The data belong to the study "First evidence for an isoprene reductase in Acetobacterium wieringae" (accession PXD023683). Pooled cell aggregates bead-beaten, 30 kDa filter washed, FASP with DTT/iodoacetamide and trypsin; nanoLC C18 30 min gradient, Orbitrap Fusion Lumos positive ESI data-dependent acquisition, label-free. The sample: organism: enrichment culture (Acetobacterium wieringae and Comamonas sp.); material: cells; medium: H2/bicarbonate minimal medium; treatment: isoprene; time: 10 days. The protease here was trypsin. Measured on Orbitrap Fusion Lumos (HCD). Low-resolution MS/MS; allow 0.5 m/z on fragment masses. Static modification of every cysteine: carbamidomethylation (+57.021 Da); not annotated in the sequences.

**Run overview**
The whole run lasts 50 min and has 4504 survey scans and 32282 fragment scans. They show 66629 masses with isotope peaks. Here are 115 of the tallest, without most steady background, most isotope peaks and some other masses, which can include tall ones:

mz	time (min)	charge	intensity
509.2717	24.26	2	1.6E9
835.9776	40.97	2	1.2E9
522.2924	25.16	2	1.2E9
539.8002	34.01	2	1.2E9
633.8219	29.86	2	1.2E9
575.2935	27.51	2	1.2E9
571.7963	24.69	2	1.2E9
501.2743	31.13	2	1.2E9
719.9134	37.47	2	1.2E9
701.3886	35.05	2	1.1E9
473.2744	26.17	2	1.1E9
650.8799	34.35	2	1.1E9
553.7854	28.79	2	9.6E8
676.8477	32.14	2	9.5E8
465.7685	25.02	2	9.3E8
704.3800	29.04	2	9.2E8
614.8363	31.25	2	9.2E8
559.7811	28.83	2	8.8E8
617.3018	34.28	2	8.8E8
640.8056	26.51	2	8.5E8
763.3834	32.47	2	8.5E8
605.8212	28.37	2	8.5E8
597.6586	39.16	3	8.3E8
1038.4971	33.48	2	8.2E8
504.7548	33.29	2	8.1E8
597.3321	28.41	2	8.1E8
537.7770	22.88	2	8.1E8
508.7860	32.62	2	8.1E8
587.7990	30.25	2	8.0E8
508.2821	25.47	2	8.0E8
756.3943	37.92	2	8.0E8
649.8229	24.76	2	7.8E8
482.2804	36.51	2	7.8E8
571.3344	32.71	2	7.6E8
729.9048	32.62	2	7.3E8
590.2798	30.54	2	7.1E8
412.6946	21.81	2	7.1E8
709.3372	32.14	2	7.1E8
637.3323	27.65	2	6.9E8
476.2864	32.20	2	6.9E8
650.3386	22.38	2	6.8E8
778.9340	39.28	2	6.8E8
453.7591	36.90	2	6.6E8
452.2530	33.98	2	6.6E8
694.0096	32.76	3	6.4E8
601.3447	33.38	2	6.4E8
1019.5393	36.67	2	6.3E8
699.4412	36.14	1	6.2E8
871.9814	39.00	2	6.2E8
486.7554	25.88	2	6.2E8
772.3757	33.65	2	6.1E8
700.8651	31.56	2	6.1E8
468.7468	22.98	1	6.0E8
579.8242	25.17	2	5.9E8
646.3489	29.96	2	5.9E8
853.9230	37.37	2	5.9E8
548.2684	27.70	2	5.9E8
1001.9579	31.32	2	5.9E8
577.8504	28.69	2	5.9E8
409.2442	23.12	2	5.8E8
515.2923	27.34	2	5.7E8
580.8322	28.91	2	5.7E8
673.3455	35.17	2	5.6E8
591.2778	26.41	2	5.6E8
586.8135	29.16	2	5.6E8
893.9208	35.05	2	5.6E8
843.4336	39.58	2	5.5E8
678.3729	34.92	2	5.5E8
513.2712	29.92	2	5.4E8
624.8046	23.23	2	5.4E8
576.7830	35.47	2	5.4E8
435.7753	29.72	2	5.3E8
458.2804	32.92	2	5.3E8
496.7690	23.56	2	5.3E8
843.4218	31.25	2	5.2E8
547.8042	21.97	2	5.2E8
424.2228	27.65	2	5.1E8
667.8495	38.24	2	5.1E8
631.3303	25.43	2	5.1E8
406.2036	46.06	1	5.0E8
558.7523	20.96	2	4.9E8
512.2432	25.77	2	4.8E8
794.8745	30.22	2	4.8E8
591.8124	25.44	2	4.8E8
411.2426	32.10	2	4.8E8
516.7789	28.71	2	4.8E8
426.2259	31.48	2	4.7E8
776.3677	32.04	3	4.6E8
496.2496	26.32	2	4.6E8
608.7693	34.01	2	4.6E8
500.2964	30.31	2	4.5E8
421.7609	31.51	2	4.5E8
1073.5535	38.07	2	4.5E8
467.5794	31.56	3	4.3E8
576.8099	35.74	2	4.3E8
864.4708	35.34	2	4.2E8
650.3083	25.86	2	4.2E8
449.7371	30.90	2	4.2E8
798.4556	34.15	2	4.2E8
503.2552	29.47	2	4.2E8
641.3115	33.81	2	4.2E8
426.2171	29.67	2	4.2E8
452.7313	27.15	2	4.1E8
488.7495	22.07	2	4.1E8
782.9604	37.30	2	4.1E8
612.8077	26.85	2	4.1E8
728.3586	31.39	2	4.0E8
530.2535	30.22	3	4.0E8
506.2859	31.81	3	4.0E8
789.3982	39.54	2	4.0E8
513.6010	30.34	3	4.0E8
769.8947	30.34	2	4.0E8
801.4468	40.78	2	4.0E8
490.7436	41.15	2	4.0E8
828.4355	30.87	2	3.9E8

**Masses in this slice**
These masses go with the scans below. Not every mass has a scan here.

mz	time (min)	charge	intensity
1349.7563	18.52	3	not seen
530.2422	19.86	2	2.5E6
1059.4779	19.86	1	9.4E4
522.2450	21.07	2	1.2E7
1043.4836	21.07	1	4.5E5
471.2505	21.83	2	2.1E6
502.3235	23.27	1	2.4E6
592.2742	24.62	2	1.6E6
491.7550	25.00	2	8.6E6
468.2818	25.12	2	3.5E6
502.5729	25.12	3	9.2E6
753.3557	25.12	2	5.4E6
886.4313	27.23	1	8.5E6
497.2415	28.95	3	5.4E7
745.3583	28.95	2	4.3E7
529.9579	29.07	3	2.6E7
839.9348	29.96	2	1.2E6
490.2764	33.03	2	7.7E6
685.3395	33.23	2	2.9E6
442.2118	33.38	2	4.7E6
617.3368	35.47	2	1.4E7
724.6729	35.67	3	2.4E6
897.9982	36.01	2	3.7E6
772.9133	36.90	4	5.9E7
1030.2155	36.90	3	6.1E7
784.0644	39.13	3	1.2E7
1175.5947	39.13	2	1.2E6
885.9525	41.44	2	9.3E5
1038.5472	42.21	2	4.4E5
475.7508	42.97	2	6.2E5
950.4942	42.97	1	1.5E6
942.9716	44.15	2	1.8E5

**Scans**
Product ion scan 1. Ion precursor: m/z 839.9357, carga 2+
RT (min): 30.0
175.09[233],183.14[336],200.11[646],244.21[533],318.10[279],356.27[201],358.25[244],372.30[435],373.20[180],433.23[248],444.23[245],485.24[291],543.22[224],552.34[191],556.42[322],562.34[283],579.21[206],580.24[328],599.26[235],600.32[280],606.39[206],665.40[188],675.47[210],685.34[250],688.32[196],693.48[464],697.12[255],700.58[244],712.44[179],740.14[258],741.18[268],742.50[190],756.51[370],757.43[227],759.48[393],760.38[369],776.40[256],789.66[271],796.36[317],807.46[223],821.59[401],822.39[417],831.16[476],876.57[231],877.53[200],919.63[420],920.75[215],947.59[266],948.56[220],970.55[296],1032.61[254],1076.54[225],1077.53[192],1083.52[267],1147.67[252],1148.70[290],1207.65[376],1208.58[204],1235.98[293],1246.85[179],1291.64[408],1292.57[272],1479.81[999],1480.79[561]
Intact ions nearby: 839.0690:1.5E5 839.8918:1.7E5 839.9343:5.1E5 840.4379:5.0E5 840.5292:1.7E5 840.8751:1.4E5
Candidate peptides:
#1 AQSTGSDLYAEALKPK: 0.99
Marked peaks:
* 183.14 = b2-NH3
* 200.11 = b2
* 244.21 = y2
* 372.30 = y3
* 485.24 = y4
* 556.42 = y5
* 685.34 = y6
* 697.12 = y13(2+)
* 756.51 = y7
* 757.43 = y7 13C
* 831.16 = prec-H2O(2+)
* 919.63 = y8
* 920.75 = y8 13C
* 1032.61 = y9
* 1147.67 = y10
* 1291.64 = y12
* 1292.57 = y12 13C
* 1479.81 = y14
* 1480.79 = y14 13C

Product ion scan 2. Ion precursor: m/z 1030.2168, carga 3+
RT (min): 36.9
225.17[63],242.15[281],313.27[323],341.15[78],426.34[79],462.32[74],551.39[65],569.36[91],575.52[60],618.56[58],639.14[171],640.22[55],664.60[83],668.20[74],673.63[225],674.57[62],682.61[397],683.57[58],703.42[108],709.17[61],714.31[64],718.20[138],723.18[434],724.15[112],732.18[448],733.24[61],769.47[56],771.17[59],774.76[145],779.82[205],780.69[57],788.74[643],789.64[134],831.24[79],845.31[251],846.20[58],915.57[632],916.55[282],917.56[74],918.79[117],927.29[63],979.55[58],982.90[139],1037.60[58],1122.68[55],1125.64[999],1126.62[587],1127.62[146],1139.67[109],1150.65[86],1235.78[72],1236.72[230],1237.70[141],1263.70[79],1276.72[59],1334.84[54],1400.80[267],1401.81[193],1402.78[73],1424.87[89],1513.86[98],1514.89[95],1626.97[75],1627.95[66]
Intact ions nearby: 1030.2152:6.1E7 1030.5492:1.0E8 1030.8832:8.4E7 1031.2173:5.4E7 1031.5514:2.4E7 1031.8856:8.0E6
Candidate peptides:
#1 LQAINEDKNIHSVLIFQPLPDQIDAEK: 0.99
Marked peaks:
* 225.17 = b2-NH3
* 242.15 = b2
* 313.27 = b3
* 426.34 = b4
* 462.32 = y4
* 575.52 = y5
* 639.14 = b11(2+)
* 673.63 = b12-H2O(2+)
* 682.61 = b12(2+)
* 703.42 = y6
* 723.18 = b13-H2O(2+)
* 732.18 = b13(2+)
* 769.47 = y20(3+)
* 779.82 = b14-H2O(2+) or b14-NH3(2+)
* 788.74 = b14(2+)
* 845.31 = b15(2+)
* 915.57 = y8
* 916.55 = y8 13C
* 918.79 = b16(2+)
* 982.90 = b17(2+)
* 1122.68 = b10-NH3
* 1125.64 = y10
* 1126.62 = y10 13C
* 1139.67 = b10
* 1235.78 = y11-H2O
* 1236.72 = y11-NH3
* 1237.70 = y11-NH3 13C
* 1276.72 = b11
* 1400.80 = y12
* 1401.81 = y12 13C
* 1513.86 = y13
* 1514.89 = y13 13C
* 1626.97 = y14
* 1627.95 = y14 13C

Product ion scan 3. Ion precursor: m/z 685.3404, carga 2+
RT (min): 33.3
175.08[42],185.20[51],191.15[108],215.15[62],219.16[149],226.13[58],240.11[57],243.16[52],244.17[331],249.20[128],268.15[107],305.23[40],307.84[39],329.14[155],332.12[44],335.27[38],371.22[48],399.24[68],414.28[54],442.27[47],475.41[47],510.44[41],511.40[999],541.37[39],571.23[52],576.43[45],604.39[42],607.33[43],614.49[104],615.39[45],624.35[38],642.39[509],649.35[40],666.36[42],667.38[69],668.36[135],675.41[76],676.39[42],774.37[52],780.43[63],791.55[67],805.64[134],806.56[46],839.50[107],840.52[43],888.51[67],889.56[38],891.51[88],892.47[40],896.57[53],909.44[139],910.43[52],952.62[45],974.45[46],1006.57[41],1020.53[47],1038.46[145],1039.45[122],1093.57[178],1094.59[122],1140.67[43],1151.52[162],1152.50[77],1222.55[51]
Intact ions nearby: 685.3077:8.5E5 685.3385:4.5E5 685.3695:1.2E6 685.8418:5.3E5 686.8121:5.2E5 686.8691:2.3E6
Candidate peptides:
#1 YLSDGNIEFVGR: 0.85
Marked peaks:
* 175.08 = y1
* 215.15 = y2-NH3
* 249.20 = a2
* 607.33 = y5
* 891.51 = y8
* 1006.57 = y9
* 1093.57 = y10
* 1094.59 = y10 13C

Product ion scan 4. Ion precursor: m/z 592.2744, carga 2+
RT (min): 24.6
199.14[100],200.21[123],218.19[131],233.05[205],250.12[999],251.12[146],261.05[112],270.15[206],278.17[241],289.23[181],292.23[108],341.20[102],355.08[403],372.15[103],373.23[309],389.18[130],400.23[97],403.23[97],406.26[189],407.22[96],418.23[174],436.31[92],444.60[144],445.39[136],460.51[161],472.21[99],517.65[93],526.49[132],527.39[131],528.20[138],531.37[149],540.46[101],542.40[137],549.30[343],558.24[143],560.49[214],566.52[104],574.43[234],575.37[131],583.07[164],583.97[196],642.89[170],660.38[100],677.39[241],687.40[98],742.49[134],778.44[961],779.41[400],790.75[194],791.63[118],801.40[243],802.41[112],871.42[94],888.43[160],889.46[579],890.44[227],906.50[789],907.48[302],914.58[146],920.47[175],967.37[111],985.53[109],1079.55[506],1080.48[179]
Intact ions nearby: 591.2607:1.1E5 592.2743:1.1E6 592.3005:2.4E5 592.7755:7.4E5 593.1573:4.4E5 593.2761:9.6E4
Candidate peptides:
#1 NYQTQMEAAK: 0.99
Marked peaks:
* 200.21 = y2-H2O
* 218.19 = y2
* 250.12 = a2
* 261.05 = b2-NH3
* 278.17 = b2
* 289.23 = y3
* 389.18 = b3-NH3
* 400.23 = y4-H2O
* 406.26 = b3
* 418.23 = y4
* 549.30 = y5
* 660.38 = y6-NH3
* 677.39 = y6
* 778.44 = y7
* 779.41 = y7 13C
* 888.43 = y8-H2O
* 889.46 = y8-NH3
* 890.44 = y8-NH3 13C
* 906.50 = y8
* 907.48 = y8 13C

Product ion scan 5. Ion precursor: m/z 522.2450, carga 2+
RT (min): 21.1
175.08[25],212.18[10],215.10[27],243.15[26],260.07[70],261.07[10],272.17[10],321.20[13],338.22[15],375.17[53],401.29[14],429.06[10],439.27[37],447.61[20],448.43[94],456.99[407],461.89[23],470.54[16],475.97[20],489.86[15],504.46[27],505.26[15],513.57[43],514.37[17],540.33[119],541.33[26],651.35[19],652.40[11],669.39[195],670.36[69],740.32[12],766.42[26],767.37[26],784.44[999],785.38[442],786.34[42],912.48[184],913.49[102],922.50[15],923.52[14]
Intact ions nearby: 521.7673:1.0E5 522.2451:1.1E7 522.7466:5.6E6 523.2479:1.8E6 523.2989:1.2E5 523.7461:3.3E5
Candidate peptides:
#1 MKDETTYR: 0.99
Marked peaks:
* 175.08 = y1
* 243.15 = b2-NH3
* 260.07 = b2
* 338.22 = y2
* 375.17 = b3
* 439.27 = y3
* 456.99 = y7(2+)
* 540.33 = y4
* 541.33 = y4 13C
* 669.39 = y5
* 670.36 = y5 13C
* 766.42 = y6-H2O
* 784.44 = y6
* 785.38 = y6 13C
* 912.48 = y7
* 913.49 = y7 13C

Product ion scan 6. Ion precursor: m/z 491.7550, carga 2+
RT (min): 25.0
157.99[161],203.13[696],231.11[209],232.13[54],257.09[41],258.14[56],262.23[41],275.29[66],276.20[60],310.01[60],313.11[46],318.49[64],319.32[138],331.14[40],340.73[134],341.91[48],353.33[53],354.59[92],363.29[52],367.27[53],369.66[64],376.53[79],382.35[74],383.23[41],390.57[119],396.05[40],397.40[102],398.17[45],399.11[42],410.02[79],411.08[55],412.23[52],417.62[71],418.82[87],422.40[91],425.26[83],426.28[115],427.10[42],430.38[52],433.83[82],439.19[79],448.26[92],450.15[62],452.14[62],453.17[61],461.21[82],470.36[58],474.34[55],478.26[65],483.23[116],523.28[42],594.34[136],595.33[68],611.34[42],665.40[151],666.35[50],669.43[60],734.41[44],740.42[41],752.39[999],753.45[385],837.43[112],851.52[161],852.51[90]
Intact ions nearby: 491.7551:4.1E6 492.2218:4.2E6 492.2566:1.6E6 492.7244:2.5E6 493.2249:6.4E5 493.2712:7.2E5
Candidate peptides:
#1 MVSAGDFKK: 0.99
Marked peaks:
* 203.13 = a2
* 231.11 = b2
* 275.29 = y2
* 418.82 = b8(2+)
* 422.40 = y3
* 426.28 = y8(2+)
* 594.34 = y5
* 595.33 = y5 13C
* 665.40 = y6
* 666.35 = y6 13C
* 734.41 = y7-H2O
* 752.39 = y7
* 753.45 = y7 13C
* 851.52 = y8
* 852.51 = y8 13C

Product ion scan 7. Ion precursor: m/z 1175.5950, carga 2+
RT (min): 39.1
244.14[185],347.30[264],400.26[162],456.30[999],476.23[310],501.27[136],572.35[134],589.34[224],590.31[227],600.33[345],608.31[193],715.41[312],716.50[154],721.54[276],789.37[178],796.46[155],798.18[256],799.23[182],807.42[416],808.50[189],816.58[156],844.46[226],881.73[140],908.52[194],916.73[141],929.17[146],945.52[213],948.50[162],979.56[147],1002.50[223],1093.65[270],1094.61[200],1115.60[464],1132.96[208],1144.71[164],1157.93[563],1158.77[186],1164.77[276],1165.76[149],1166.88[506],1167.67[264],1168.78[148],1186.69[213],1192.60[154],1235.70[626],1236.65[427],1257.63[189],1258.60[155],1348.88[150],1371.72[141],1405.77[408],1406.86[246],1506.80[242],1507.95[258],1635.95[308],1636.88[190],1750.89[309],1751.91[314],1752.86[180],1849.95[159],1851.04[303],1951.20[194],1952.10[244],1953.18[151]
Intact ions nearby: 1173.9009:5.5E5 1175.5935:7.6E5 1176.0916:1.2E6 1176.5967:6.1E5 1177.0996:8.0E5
Candidate peptides:
#1 KDGVTVDETGIAANATSMLESLK: 0.99
Marked peaks:
* 244.14 = b2
* 347.30 = y3
* 400.26 = b4
* 476.23 = y4
* 501.27 = b5
* 572.35 = a6 or y5-NH3
* 589.34 = y5
* 600.33 = b6
* 715.41 = b7
* 716.50 = b7 13C
* 789.37 = y7-H2O
* 807.42 = y7
* 808.50 = y7 13C
* 844.46 = b8
* 908.52 = y8
* 916.73 = y18-H2O(2+)
* 945.52 = b9
* 979.56 = y9
* 1002.50 = b10
* 1093.65 = y10
* 1094.61 = y10 13C
* 1115.60 = b11
* 1164.77 = y11
* 1165.76 = y11 13C
* 1166.88 = prec-H2O(2+)
* 1186.69 = b12
* 1235.70 = y12
* 1236.65 = y12 13C
* 1257.63 = b13
* 1258.60 = b13 13C
* 1348.88 = y13
* 1371.72 = b14
* 1405.77 = y14
* 1406.86 = y14 13C
* 1506.80 = y15
* 1507.95 = y15 13C
* 1635.95 = y16
* 1636.88 = y16 13C
* 1750.89 = y17
* 1751.91 = y17 13C
* 1849.95 = y18

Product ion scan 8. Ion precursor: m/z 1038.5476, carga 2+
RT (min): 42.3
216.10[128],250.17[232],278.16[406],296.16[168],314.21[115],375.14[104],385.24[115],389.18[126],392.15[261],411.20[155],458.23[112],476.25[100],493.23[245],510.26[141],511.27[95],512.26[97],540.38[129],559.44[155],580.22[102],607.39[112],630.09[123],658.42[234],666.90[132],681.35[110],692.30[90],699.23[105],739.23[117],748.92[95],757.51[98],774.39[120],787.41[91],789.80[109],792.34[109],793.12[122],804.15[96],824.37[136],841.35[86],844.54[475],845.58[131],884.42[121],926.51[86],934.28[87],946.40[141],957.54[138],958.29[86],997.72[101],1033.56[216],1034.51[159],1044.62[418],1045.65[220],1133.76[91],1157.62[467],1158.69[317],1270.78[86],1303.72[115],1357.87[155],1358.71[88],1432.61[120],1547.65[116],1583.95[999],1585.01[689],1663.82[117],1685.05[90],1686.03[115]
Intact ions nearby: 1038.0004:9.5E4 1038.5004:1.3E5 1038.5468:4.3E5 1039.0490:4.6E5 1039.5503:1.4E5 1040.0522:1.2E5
Candidate peptides:
#1 NYNTPESILSLGEVGLLEK: 0.99
Marked peaks:
* 250.17 = a2
* 278.16 = b2
* 375.14 = b3-NH3
* 389.18 = y3
* 392.15 = b3
* 476.25 = b4-NH3
* 493.23 = b4
* 559.44 = y5
* 658.42 = y6
* 787.41 = y7
* 844.54 = y8
* 845.58 = y8 13C
* 957.54 = y9
* 1044.62 = y10
* 1045.65 = y10 13C
* 1157.62 = y11
* 1158.69 = y11 13C
* 1270.78 = y12
* 1357.87 = y13
* 1358.71 = y13 13C
* 1583.95 = y15
* 1585.01 = y15 13C
* 1685.05 = y16
* 1686.03 = y16 13C

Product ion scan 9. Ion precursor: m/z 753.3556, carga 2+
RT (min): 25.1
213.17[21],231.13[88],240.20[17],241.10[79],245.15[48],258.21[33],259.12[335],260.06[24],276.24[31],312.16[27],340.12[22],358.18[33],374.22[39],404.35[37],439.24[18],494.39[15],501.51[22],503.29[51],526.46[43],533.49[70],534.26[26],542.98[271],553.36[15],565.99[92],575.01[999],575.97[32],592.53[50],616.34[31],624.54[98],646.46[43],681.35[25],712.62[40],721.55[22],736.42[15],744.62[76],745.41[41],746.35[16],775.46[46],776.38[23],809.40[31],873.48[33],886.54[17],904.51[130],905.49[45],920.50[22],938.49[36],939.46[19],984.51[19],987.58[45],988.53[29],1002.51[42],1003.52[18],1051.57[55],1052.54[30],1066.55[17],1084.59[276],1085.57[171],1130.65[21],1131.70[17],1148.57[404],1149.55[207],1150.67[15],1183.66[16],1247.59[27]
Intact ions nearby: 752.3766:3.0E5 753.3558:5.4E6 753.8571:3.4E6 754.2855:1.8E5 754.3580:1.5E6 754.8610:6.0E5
Candidate peptides:
#1 EEVPM(+15.99)EEIEKEK: 0.99
Marked peaks:
* 231.13 = a2
* 241.10 = b2-H2O
* 258.21 = y2-H2O
* 259.12 = b2
* 276.24 = y2
* 340.12 = b3-H2O
* 358.18 = b3
* 404.35 = y3
* 526.46 = y8(2+)
* 565.99 = y9-H2O(2+)
* 575.01 = y9(2+)
* 624.54 = y10(2+)
* 646.46 = y5
* 775.46 = y6
* 776.38 = y6 13C
* 904.51 = y7
* 905.49 = y7 13C
* 1051.57 = y8
* 1052.54 = y8 13C
* 1084.59 = b9-H2O
* 1085.57 = b9-H2O 13C
* 1130.65 = y9-H2O
* 1131.70 = y9-H2O 13C
* 1148.57 = y9
* 1149.55 = y9 13C
* 1247.59 = y10

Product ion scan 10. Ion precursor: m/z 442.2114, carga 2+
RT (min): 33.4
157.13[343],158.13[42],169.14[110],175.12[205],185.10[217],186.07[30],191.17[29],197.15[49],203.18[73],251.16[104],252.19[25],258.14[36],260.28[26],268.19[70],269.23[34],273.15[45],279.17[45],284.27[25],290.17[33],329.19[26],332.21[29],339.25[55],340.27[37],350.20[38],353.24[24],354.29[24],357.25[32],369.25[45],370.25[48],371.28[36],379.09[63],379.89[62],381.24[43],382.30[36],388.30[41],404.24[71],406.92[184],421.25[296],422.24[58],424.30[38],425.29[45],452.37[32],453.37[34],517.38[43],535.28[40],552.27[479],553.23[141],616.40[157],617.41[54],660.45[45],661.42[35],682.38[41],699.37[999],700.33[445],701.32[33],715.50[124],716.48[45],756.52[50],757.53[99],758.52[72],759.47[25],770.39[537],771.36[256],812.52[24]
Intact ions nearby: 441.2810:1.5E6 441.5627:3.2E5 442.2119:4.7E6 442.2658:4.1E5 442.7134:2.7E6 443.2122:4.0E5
Candidate peptides:
#1 LAFMMDR: 0.99
Marked peaks:
* 157.13 = a2
* 175.12 = y1
* 185.10 = b2
* 273.15 = y2-NH3
* 290.17 = y2
* 332.21 = b3
* 404.24 = y3-NH3
* 421.25 = y3
* 422.24 = y3 13C
* 535.28 = y4-NH3
* 552.27 = y4
* 553.23 = y4 13C
* 699.37 = y5
* 700.33 = y5 13C
* 770.39 = y6
* 771.36 = y6 13C

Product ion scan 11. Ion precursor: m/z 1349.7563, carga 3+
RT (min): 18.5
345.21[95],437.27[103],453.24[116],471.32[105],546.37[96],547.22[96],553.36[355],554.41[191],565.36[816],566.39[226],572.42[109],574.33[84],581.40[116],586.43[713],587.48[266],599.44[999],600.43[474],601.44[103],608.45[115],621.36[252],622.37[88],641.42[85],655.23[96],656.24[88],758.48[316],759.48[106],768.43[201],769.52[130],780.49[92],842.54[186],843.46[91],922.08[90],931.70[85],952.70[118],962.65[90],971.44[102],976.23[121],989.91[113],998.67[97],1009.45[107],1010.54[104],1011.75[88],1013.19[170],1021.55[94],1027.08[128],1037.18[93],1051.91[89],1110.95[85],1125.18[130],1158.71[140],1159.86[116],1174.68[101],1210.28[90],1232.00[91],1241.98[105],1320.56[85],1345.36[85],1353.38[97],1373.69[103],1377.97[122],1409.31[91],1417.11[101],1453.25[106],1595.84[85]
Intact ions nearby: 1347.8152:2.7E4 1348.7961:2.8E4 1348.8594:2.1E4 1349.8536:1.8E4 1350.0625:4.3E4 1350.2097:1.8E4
Candidate peptides: unknown

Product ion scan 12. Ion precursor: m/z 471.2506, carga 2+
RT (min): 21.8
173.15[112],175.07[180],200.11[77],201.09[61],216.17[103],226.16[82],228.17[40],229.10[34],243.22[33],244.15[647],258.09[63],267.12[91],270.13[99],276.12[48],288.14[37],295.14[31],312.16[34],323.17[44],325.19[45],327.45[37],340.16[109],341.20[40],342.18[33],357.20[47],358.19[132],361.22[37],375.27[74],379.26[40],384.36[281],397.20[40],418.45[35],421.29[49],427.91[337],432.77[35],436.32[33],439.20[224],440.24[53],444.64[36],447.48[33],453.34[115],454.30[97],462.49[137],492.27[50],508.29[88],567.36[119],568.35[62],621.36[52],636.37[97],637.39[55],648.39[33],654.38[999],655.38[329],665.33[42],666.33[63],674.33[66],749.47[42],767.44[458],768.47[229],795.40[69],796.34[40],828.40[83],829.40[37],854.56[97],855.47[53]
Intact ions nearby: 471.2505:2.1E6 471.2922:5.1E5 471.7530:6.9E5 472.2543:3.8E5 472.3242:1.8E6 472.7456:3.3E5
Candidate peptides:
#1 SSISKYEK: 0.99
Marked peaks:
* 175.07 = b2
* 270.13 = b3-H2O
* 276.12 = y2
* 288.14 = b3
* 357.20 = b4-H2O
* 384.36 = y6(2+)
* 421.29 = y3-H2O
* 427.91 = y7(2+)
* 439.20 = y3
* 440.24 = y3 13C
* 462.49 = prec-H2O(2+)
* 567.36 = y4
* 636.37 = y5-H2O
* 648.39 = b6-H2O
* 654.38 = y5
* 655.38 = y5 13C
* 666.33 = b6
* 749.47 = y6-H2O
* 767.44 = y6
* 768.47 = y6 13C
* 795.40 = b7
* 796.34 = b7 13C
* 854.56 = y7
* 855.47 = y7 13C

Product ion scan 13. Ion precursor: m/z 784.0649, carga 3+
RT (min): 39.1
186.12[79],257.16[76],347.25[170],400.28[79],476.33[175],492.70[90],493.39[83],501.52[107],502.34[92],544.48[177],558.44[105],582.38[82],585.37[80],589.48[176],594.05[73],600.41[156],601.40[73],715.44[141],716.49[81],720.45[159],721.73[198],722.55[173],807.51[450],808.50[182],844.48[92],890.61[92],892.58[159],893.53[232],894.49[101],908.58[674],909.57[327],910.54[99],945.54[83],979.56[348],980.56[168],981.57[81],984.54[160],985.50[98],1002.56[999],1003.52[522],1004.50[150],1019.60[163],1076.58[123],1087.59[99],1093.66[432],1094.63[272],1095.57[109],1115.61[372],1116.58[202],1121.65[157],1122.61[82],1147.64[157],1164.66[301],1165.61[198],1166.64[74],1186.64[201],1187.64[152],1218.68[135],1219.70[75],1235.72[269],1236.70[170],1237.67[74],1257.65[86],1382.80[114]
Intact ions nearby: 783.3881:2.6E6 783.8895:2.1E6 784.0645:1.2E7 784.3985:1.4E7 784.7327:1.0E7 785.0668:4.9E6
The same neutral mass as scan 7, in a different charge state and at about the same time. The peaks in common include scan 7's y4, y5, y7, y8, y9, y10, y11 and y12.
Candidate peptides:
#1 KDGVTVDETGIAANATSMLESLK: 0.99
Marked peaks:
* 347.25 = y3
* 400.28 = b4
* 476.33 = y4
* 558.44 = b11(2+)
* 582.38 = b6-H2O
* 589.48 = y5
* 594.05 = b12(2+)
* 600.41 = b6
* 601.40 = b6 13C
* 715.44 = b7
* 716.49 = b7 13C
* 720.45 = y6
* 807.51 = y7
* 808.50 = y7 13C
* 844.48 = b8
* 890.61 = y8-H2O
* 908.58 = y8
* 909.57 = y8 13C
* 945.54 = b9
* 979.56 = y9
* 980.56 = y9 13C
* 984.54 = b10-H2O
* 1002.56 = b10 or b20(2+)
* 1076.58 = y10-NH3
* 1093.66 = y10
* 1094.63 = y10 13C
* 1115.61 = b11
* 1116.58 = b11 13C
* 1147.64 = y11-NH3
* 1164.66 = y11
* 1165.61 = y11 13C
* 1186.64 = b12
* 1187.64 = b12 13C
* 1218.68 = y12-NH3
* 1219.70 = y12-NH3 13C
* 1235.72 = y12
* 1236.70 = y12 13C
* 1257.65 = b13

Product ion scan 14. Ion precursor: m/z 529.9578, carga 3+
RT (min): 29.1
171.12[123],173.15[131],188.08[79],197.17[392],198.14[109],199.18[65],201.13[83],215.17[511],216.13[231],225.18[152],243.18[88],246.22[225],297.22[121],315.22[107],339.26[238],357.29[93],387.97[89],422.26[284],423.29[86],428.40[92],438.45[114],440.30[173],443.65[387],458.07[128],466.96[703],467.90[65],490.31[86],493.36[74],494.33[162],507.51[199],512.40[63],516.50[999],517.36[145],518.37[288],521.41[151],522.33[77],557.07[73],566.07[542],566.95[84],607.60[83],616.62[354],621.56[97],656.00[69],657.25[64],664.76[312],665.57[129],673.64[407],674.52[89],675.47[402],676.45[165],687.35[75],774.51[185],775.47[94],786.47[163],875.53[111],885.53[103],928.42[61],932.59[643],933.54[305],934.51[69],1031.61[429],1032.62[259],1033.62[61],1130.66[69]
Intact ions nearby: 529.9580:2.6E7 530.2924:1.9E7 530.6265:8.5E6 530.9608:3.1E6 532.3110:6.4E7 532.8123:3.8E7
Candidate peptides:
#1 ELNTVVGTVGKDEVK: 0.99
Marked peaks:
* 188.08 = y3(2+)
* 215.17 = a2
* 225.18 = b2-H2O
* 243.18 = b2
* 246.22 = y2
* 339.26 = b3-H2O
* 387.97 = y7(2+)
* 438.45 = y8(2+)
* 440.30 = b4-H2O
* 466.96 = y9(2+)
* 490.31 = y4
* 507.51 = y10-H2O(2+)
* 516.50 = y10(2+)
* 557.07 = y11-H2O(2+)
* 566.07 = y11(2+)
* 607.60 = b12(2+) or y12-H2O(2+)
* 616.62 = y12(2+)
* 673.64 = y13(2+)
* 675.47 = y6
* 676.45 = y6 13C
* 774.51 = y7
* 775.47 = y7 13C
* 875.53 = y8
* 932.59 = y9
* 933.54 = y9 13C
* 1031.61 = y10
* 1032.62 = y10 13C
* 1130.66 = y11

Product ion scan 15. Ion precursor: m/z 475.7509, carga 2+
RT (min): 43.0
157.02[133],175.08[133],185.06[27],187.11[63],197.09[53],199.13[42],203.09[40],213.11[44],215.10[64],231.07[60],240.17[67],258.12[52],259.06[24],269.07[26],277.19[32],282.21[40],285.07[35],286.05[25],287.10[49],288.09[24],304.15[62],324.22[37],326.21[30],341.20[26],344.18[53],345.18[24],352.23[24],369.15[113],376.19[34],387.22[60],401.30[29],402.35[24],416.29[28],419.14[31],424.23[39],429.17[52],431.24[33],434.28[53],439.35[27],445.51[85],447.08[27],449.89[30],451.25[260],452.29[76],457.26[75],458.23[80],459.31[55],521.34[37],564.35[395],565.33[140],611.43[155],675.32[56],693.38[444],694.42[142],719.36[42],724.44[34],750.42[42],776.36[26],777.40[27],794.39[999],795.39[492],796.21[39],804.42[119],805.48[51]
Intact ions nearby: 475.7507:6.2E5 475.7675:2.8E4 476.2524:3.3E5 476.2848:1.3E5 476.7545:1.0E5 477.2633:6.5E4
Candidate peptides:
#1 (+43.01)-ITELFER: 0.85
Marked peaks:
* 157.02 = b1
* 175.08 = y1
* 240.17 = b2-H2O
* 258.12 = b2
* 287.10 = y2-NH3
* 304.15 = y2
* 369.15 = b3-H2O
* 387.22 = b3
* 451.25 = y3
* 452.29 = y3 13C
* 564.35 = y4
* 565.33 = y4 13C
* 675.32 = y5-H2O
* 693.38 = y5
* 694.42 = y5 13C
* 777.40 = y6-NH3
* 794.39 = y6
* 795.39 = y6 13C

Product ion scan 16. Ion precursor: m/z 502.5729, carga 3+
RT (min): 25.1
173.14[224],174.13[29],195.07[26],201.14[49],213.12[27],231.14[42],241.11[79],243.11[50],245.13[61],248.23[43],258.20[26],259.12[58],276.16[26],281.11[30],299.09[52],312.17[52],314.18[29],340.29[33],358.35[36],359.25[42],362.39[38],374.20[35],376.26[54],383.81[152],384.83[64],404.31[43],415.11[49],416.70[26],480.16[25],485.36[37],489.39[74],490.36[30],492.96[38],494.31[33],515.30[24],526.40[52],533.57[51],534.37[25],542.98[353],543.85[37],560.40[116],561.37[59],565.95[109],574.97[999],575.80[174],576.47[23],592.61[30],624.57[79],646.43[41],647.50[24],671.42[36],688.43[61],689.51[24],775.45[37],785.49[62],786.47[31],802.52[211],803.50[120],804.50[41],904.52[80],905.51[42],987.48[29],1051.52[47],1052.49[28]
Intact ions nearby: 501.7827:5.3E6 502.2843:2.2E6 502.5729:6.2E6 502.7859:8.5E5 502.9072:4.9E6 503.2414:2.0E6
Same neutral mass as scan 9, at another charge and at about the same time. The peaks in common include that scan's y3, y5, y6, y7, y8, y8(2+), y9(2+) and y10(2+).
Candidate peptides:
#1 EEVPM(+15.99)EEIEKEK: 0.99
Marked peaks:
* 231.14 = a2
* 241.11 = b2-H2O
* 276.16 = y2
* 358.35 = b3
* 383.81 = y9(3+)
* 404.31 = y3
* 515.30 = y4-H2O
* 526.40 = y8(2+)
* 542.98 = b9-H2O(2+)
* 565.95 = y9-H2O(2+)
* 574.97 = y9(2+)
* 624.57 = y10(2+)
* 646.43 = y5
* 775.45 = y6
* 904.52 = y7
* 905.51 = y7 13C
* 1051.52 = y8
* 1052.49 = y8 13C

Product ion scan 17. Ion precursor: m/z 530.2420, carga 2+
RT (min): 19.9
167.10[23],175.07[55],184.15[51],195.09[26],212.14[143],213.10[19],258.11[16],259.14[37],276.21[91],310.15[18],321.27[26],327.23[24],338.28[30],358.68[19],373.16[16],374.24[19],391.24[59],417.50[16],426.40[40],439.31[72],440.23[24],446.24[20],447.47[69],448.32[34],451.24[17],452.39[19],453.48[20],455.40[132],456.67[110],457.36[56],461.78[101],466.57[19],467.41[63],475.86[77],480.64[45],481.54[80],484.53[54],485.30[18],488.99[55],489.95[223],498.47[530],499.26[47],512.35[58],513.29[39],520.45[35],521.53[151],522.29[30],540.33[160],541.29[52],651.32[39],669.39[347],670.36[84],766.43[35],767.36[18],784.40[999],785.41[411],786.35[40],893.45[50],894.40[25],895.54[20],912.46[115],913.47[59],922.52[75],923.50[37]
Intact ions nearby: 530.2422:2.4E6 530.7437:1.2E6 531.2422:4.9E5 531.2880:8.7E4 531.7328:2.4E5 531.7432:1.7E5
Against scan 5, this peptide measures about 15.99 Da heavier. Recurring here: scan 5's y1, y2, y3, y4, y5, y6, y7 and y7(2+). Moved by the same mass: scan 5's b2 to 276.21, b3 to 391.24.
Candidate peptides:
#1 M(+15.99)KDETTYR: 0.99
Marked peaks:
* 175.07 = y1
* 259.14 = b2-NH3
* 276.21 = b2
* 321.27 = y2-NH3
* 338.28 = y2
* 374.24 = b3-NH3
* 391.24 = b3
* 439.31 = y3
* 440.23 = y3 13C
* 456.67 = y7(2+)
* 521.53 = prec-H2O(2+)
* 540.33 = y4
* 541.29 = y4 13C
* 651.32 = y5-H2O
* 669.39 = y5
* 670.36 = y5 13C
* 766.43 = y6-H2O
* 784.40 = y6
* 785.41 = y6 13C
* 912.46 = y7
* 913.47 = y7 13C

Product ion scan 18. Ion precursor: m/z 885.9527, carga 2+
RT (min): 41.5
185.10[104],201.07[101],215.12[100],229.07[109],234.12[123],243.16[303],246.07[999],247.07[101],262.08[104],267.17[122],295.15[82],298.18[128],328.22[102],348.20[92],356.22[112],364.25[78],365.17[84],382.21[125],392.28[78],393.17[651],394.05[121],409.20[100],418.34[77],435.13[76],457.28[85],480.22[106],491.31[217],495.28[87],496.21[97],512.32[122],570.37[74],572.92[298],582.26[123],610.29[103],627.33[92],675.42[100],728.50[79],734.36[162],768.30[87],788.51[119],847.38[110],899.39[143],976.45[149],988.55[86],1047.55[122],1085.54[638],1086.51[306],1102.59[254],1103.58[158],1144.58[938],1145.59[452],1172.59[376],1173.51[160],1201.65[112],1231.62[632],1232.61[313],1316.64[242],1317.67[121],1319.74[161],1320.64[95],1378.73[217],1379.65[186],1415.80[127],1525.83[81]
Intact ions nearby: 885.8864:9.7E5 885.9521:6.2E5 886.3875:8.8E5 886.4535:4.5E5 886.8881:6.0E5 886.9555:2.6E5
Candidate peptides:
#1 LEIVDVGAMDYFTAVK: 0.99
Marked peaks:
* 215.12 = a2
* 243.16 = b2
* 246.07 = y2
* 328.22 = a3
* 356.22 = b3
* 418.34 = y4
* 570.37 = b5
* 728.50 = y6
* 1085.54 = y10-NH3
* 1086.51 = y10-NH3 13C
* 1102.59 = y10
* 1103.58 = y10 13C
* 1201.65 = y11
* 1316.64 = y12
* 1317.67 = y12 13C
* 1415.80 = y13
* 1525.83 = b14

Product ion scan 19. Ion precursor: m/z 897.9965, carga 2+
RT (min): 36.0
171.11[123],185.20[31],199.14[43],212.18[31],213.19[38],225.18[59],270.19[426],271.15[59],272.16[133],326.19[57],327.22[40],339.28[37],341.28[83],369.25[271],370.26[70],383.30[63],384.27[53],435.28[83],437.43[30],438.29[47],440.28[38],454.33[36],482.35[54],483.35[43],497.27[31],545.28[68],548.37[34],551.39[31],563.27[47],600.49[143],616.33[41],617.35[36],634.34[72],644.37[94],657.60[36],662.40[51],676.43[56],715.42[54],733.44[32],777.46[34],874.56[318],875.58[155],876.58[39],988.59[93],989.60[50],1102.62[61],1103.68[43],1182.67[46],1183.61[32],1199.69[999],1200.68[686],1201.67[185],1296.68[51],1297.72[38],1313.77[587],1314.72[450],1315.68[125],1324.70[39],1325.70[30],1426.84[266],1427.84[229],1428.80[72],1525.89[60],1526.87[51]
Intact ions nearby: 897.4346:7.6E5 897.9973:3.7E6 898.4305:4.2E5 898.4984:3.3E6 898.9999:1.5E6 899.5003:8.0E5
Candidate peptides:
#1 GIVVINPNNPTGALYPR: 0.99
Marked peaks:
* 171.11 = b2
* 270.19 = b3
* 272.16 = y2
* 341.28 = a4
* 369.25 = b4
* 370.26 = b4 13C
* 435.28 = y3
* 454.33 = a5
* 482.35 = b5
* 548.37 = y4
* 600.49 = y11(2+)
* 657.60 = y12(2+)
* 777.46 = y7
* 874.56 = y8
* 875.58 = y8 13C
* 988.59 = y9
* 989.60 = y9 13C
* 1182.67 = y11-NH3
* 1183.61 = y11-NH3 13C
* 1199.69 = y11
* 1200.68 = y11 13C
* 1296.68 = y12-NH3
* 1297.72 = y12-NH3 13C
* 1313.77 = y12
* 1314.72 = y12 13C
* 1426.84 = y13
* 1427.84 = y13 13C
* 1525.89 = y14
* 1526.87 = y14 13C

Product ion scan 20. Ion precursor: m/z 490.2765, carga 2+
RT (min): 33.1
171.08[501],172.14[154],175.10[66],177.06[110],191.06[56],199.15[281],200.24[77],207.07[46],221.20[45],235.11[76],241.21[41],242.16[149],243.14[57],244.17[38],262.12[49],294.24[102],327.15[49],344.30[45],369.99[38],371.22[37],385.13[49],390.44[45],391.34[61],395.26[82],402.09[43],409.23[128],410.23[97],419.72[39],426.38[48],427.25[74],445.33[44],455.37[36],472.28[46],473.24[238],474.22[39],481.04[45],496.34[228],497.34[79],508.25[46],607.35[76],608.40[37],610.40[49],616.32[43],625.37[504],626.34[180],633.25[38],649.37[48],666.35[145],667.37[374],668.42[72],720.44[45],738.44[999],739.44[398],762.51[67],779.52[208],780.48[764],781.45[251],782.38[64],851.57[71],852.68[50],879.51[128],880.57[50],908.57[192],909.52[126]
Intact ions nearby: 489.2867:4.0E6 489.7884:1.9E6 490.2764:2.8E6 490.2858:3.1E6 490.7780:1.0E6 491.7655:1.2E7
Candidate peptides:
#1 AGILETTFK: 0.99
Marked peaks:
* 242.16 = b3
* 294.24 = y2
* 395.26 = y3
* 496.34 = y4
* 497.34 = y4 13C
* 607.35 = y5-H2O
* 625.37 = y5
* 626.34 = y5 13C
* 720.44 = y6-H2O
* 738.44 = y6
* 739.44 = y6 13C
* 851.57 = y7
* 852.68 = y7 13C
* 908.57 = y8
* 909.52 = y8 13C

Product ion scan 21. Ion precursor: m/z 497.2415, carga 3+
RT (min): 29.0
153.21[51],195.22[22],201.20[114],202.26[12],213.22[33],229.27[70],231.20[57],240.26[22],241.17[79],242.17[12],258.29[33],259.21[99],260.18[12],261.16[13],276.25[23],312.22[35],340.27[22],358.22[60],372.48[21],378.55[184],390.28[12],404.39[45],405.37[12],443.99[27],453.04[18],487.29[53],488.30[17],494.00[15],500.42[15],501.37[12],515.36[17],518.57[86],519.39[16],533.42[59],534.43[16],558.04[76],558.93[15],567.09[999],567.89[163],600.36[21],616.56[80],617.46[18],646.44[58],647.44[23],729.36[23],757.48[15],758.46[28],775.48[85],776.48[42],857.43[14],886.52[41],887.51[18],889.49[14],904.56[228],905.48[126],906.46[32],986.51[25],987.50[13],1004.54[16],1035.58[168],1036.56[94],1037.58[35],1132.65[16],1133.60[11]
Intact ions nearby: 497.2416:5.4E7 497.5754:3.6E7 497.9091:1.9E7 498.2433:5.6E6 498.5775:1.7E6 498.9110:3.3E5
Compared with scan 9, this peptide measures about 15.99 Da lighter. Shared peaks include that scan's b2, b3, y2, y3, y5, y6 and y7. Moved by the same mass, divided by the ion's charge: scan 9's y8 to 1035.58, y8(2+) to 518.57, y9 to 1132.65, y9(2+) to 567.09, y10(2+) to 616.56.
Candidate peptides:
#1 EEVPMEEIEKEK: 0.99
Marked peaks:
* 231.20 = a2
* 241.17 = b2-H2O
* 259.21 = b2
* 276.25 = y2
* 340.27 = b3-H2O
* 358.22 = b3
* 378.55 = y9(3+)
* 404.39 = y3
* 405.37 = y3 13C
* 443.99 = y7-H2O(2+)
* 518.57 = y8(2+)
* 533.42 = y4
* 534.43 = y4 13C
* 558.04 = y9-H2O(2+)
* 567.09 = y9(2+)
* 616.56 = y10(2+)
* 646.44 = y5
* 647.44 = y5 13C
* 758.46 = y6-NH3
* 775.48 = y6
* 776.48 = y6 13C
* 886.52 = y7-H2O
* 887.51 = y7-H2O 13C
* 904.56 = y7
* 905.48 = y7 13C
* 1035.58 = y8
* 1036.56 = y8 13C
* 1132.65 = y9
* 1133.60 = y9 13C

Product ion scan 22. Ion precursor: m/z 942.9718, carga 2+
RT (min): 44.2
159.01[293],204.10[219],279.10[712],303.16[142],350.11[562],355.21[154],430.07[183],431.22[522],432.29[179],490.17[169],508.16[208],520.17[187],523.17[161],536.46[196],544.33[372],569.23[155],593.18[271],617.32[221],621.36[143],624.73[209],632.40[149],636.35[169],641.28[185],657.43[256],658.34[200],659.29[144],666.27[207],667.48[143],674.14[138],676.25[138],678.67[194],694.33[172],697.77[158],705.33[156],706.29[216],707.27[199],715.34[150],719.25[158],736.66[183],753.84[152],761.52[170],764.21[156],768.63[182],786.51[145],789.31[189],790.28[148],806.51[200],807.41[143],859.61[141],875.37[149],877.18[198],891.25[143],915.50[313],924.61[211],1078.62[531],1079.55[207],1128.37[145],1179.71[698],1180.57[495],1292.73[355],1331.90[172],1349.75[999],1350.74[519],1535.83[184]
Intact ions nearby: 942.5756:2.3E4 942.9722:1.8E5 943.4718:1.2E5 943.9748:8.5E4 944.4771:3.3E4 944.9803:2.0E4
Candidate peptides:
#1 YDAWGLTYEELLGAVGK: 0.99
Marked peaks:
* 159.01 = immonium W
* 204.10 = y2
* 279.10 = b2
* 303.16 = y3
* 350.11 = b3
* 431.22 = y5
* 432.29 = y5 13C
* 508.16 = a4
* 544.33 = y6
* 593.18 = b5
* 657.43 = y7
* 706.29 = b6
* 768.63 = y14(2+)
* 786.51 = y8
* 789.31 = b7-H2O
* 915.50 = y9
* 1078.62 = y10
* 1079.55 = y10 13C
* 1179.71 = y11
* 1180.57 = y11 13C
* 1292.73 = y12
* 1349.75 = y13
* 1350.74 = y13 13C
* 1535.83 = y14

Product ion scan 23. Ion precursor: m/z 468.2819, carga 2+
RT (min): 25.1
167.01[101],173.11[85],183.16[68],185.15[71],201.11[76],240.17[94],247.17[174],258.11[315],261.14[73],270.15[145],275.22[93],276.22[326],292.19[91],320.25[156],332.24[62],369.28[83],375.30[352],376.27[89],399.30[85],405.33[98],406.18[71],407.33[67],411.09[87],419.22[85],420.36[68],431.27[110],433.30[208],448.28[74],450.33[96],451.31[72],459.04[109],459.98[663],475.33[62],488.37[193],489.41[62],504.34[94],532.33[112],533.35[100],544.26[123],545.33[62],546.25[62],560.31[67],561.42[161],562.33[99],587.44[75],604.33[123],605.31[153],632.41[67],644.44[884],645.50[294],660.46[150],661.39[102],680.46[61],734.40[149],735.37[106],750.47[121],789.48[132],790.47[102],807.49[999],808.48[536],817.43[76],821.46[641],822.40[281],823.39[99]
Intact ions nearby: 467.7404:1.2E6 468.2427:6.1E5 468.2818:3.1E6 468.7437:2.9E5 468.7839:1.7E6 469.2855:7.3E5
Candidate peptides:
#1 KYGVIVEK: 0.99
Marked peaks:
* 275.22 = b2-NH3
* 276.22 = y2
* 292.19 = b2
* 332.24 = b3-NH3
* 375.30 = y3
* 376.27 = y3 13C
* 431.27 = b4-NH3
* 448.28 = b4
* 488.37 = y4
* 489.41 = y4 13C
* 561.42 = b5
* 587.44 = y5
* 632.41 = a6
* 644.44 = y6
* 645.50 = y6 13C
* 660.46 = b6
* 789.48 = b7
* 807.49 = y7
* 808.48 = y7 13C

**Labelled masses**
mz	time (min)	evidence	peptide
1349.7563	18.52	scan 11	no label
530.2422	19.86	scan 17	M(+15.99)KDETTYR
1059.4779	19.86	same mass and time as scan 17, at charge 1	M(+15.99)KDETTYR
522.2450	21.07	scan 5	MKDETTYR
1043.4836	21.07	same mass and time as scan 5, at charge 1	MKDETTYR
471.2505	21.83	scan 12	SSISKYEK
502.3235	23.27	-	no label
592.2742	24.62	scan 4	NYQTQMEAAK
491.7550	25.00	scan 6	MVSAGDFKK
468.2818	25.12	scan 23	KYGVIVEK
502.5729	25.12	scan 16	EEVPM(+15.99)EEIEKEK
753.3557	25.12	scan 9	EEVPM(+15.99)EEIEKEK
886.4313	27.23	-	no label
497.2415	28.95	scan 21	EEVPMEEIEKEK
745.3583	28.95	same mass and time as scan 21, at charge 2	EEVPMEEIEKEK
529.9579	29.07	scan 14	ELNTVVGTVGKDEVK
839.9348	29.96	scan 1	AQSTGSDLYAEALKPK
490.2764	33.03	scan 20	AGILETTFK
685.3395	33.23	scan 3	YLSDGNIEFVGR
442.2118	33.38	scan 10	LAFMMDR
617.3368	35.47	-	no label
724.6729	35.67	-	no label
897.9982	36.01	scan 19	GIVVINPNNPTGALYPR
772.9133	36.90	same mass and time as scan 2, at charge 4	LQAINEDKNIHSVLIFQPLPDQIDAEK
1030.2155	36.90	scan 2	LQAINEDKNIHSVLIFQPLPDQIDAEK
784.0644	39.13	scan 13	KDGVTVDETGIAANATSMLESLK
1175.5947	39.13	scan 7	KDGVTVDETGIAANATSMLESLK
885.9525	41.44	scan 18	LEIVDVGAMDYFTAVK
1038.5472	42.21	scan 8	NYNTPESILSLGEVGLLEK
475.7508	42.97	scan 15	(+43.01)-ITELFER
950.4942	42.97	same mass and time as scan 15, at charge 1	(+43.01)-ITELFER
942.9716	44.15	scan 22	YDAWGLTYEELLGAVGK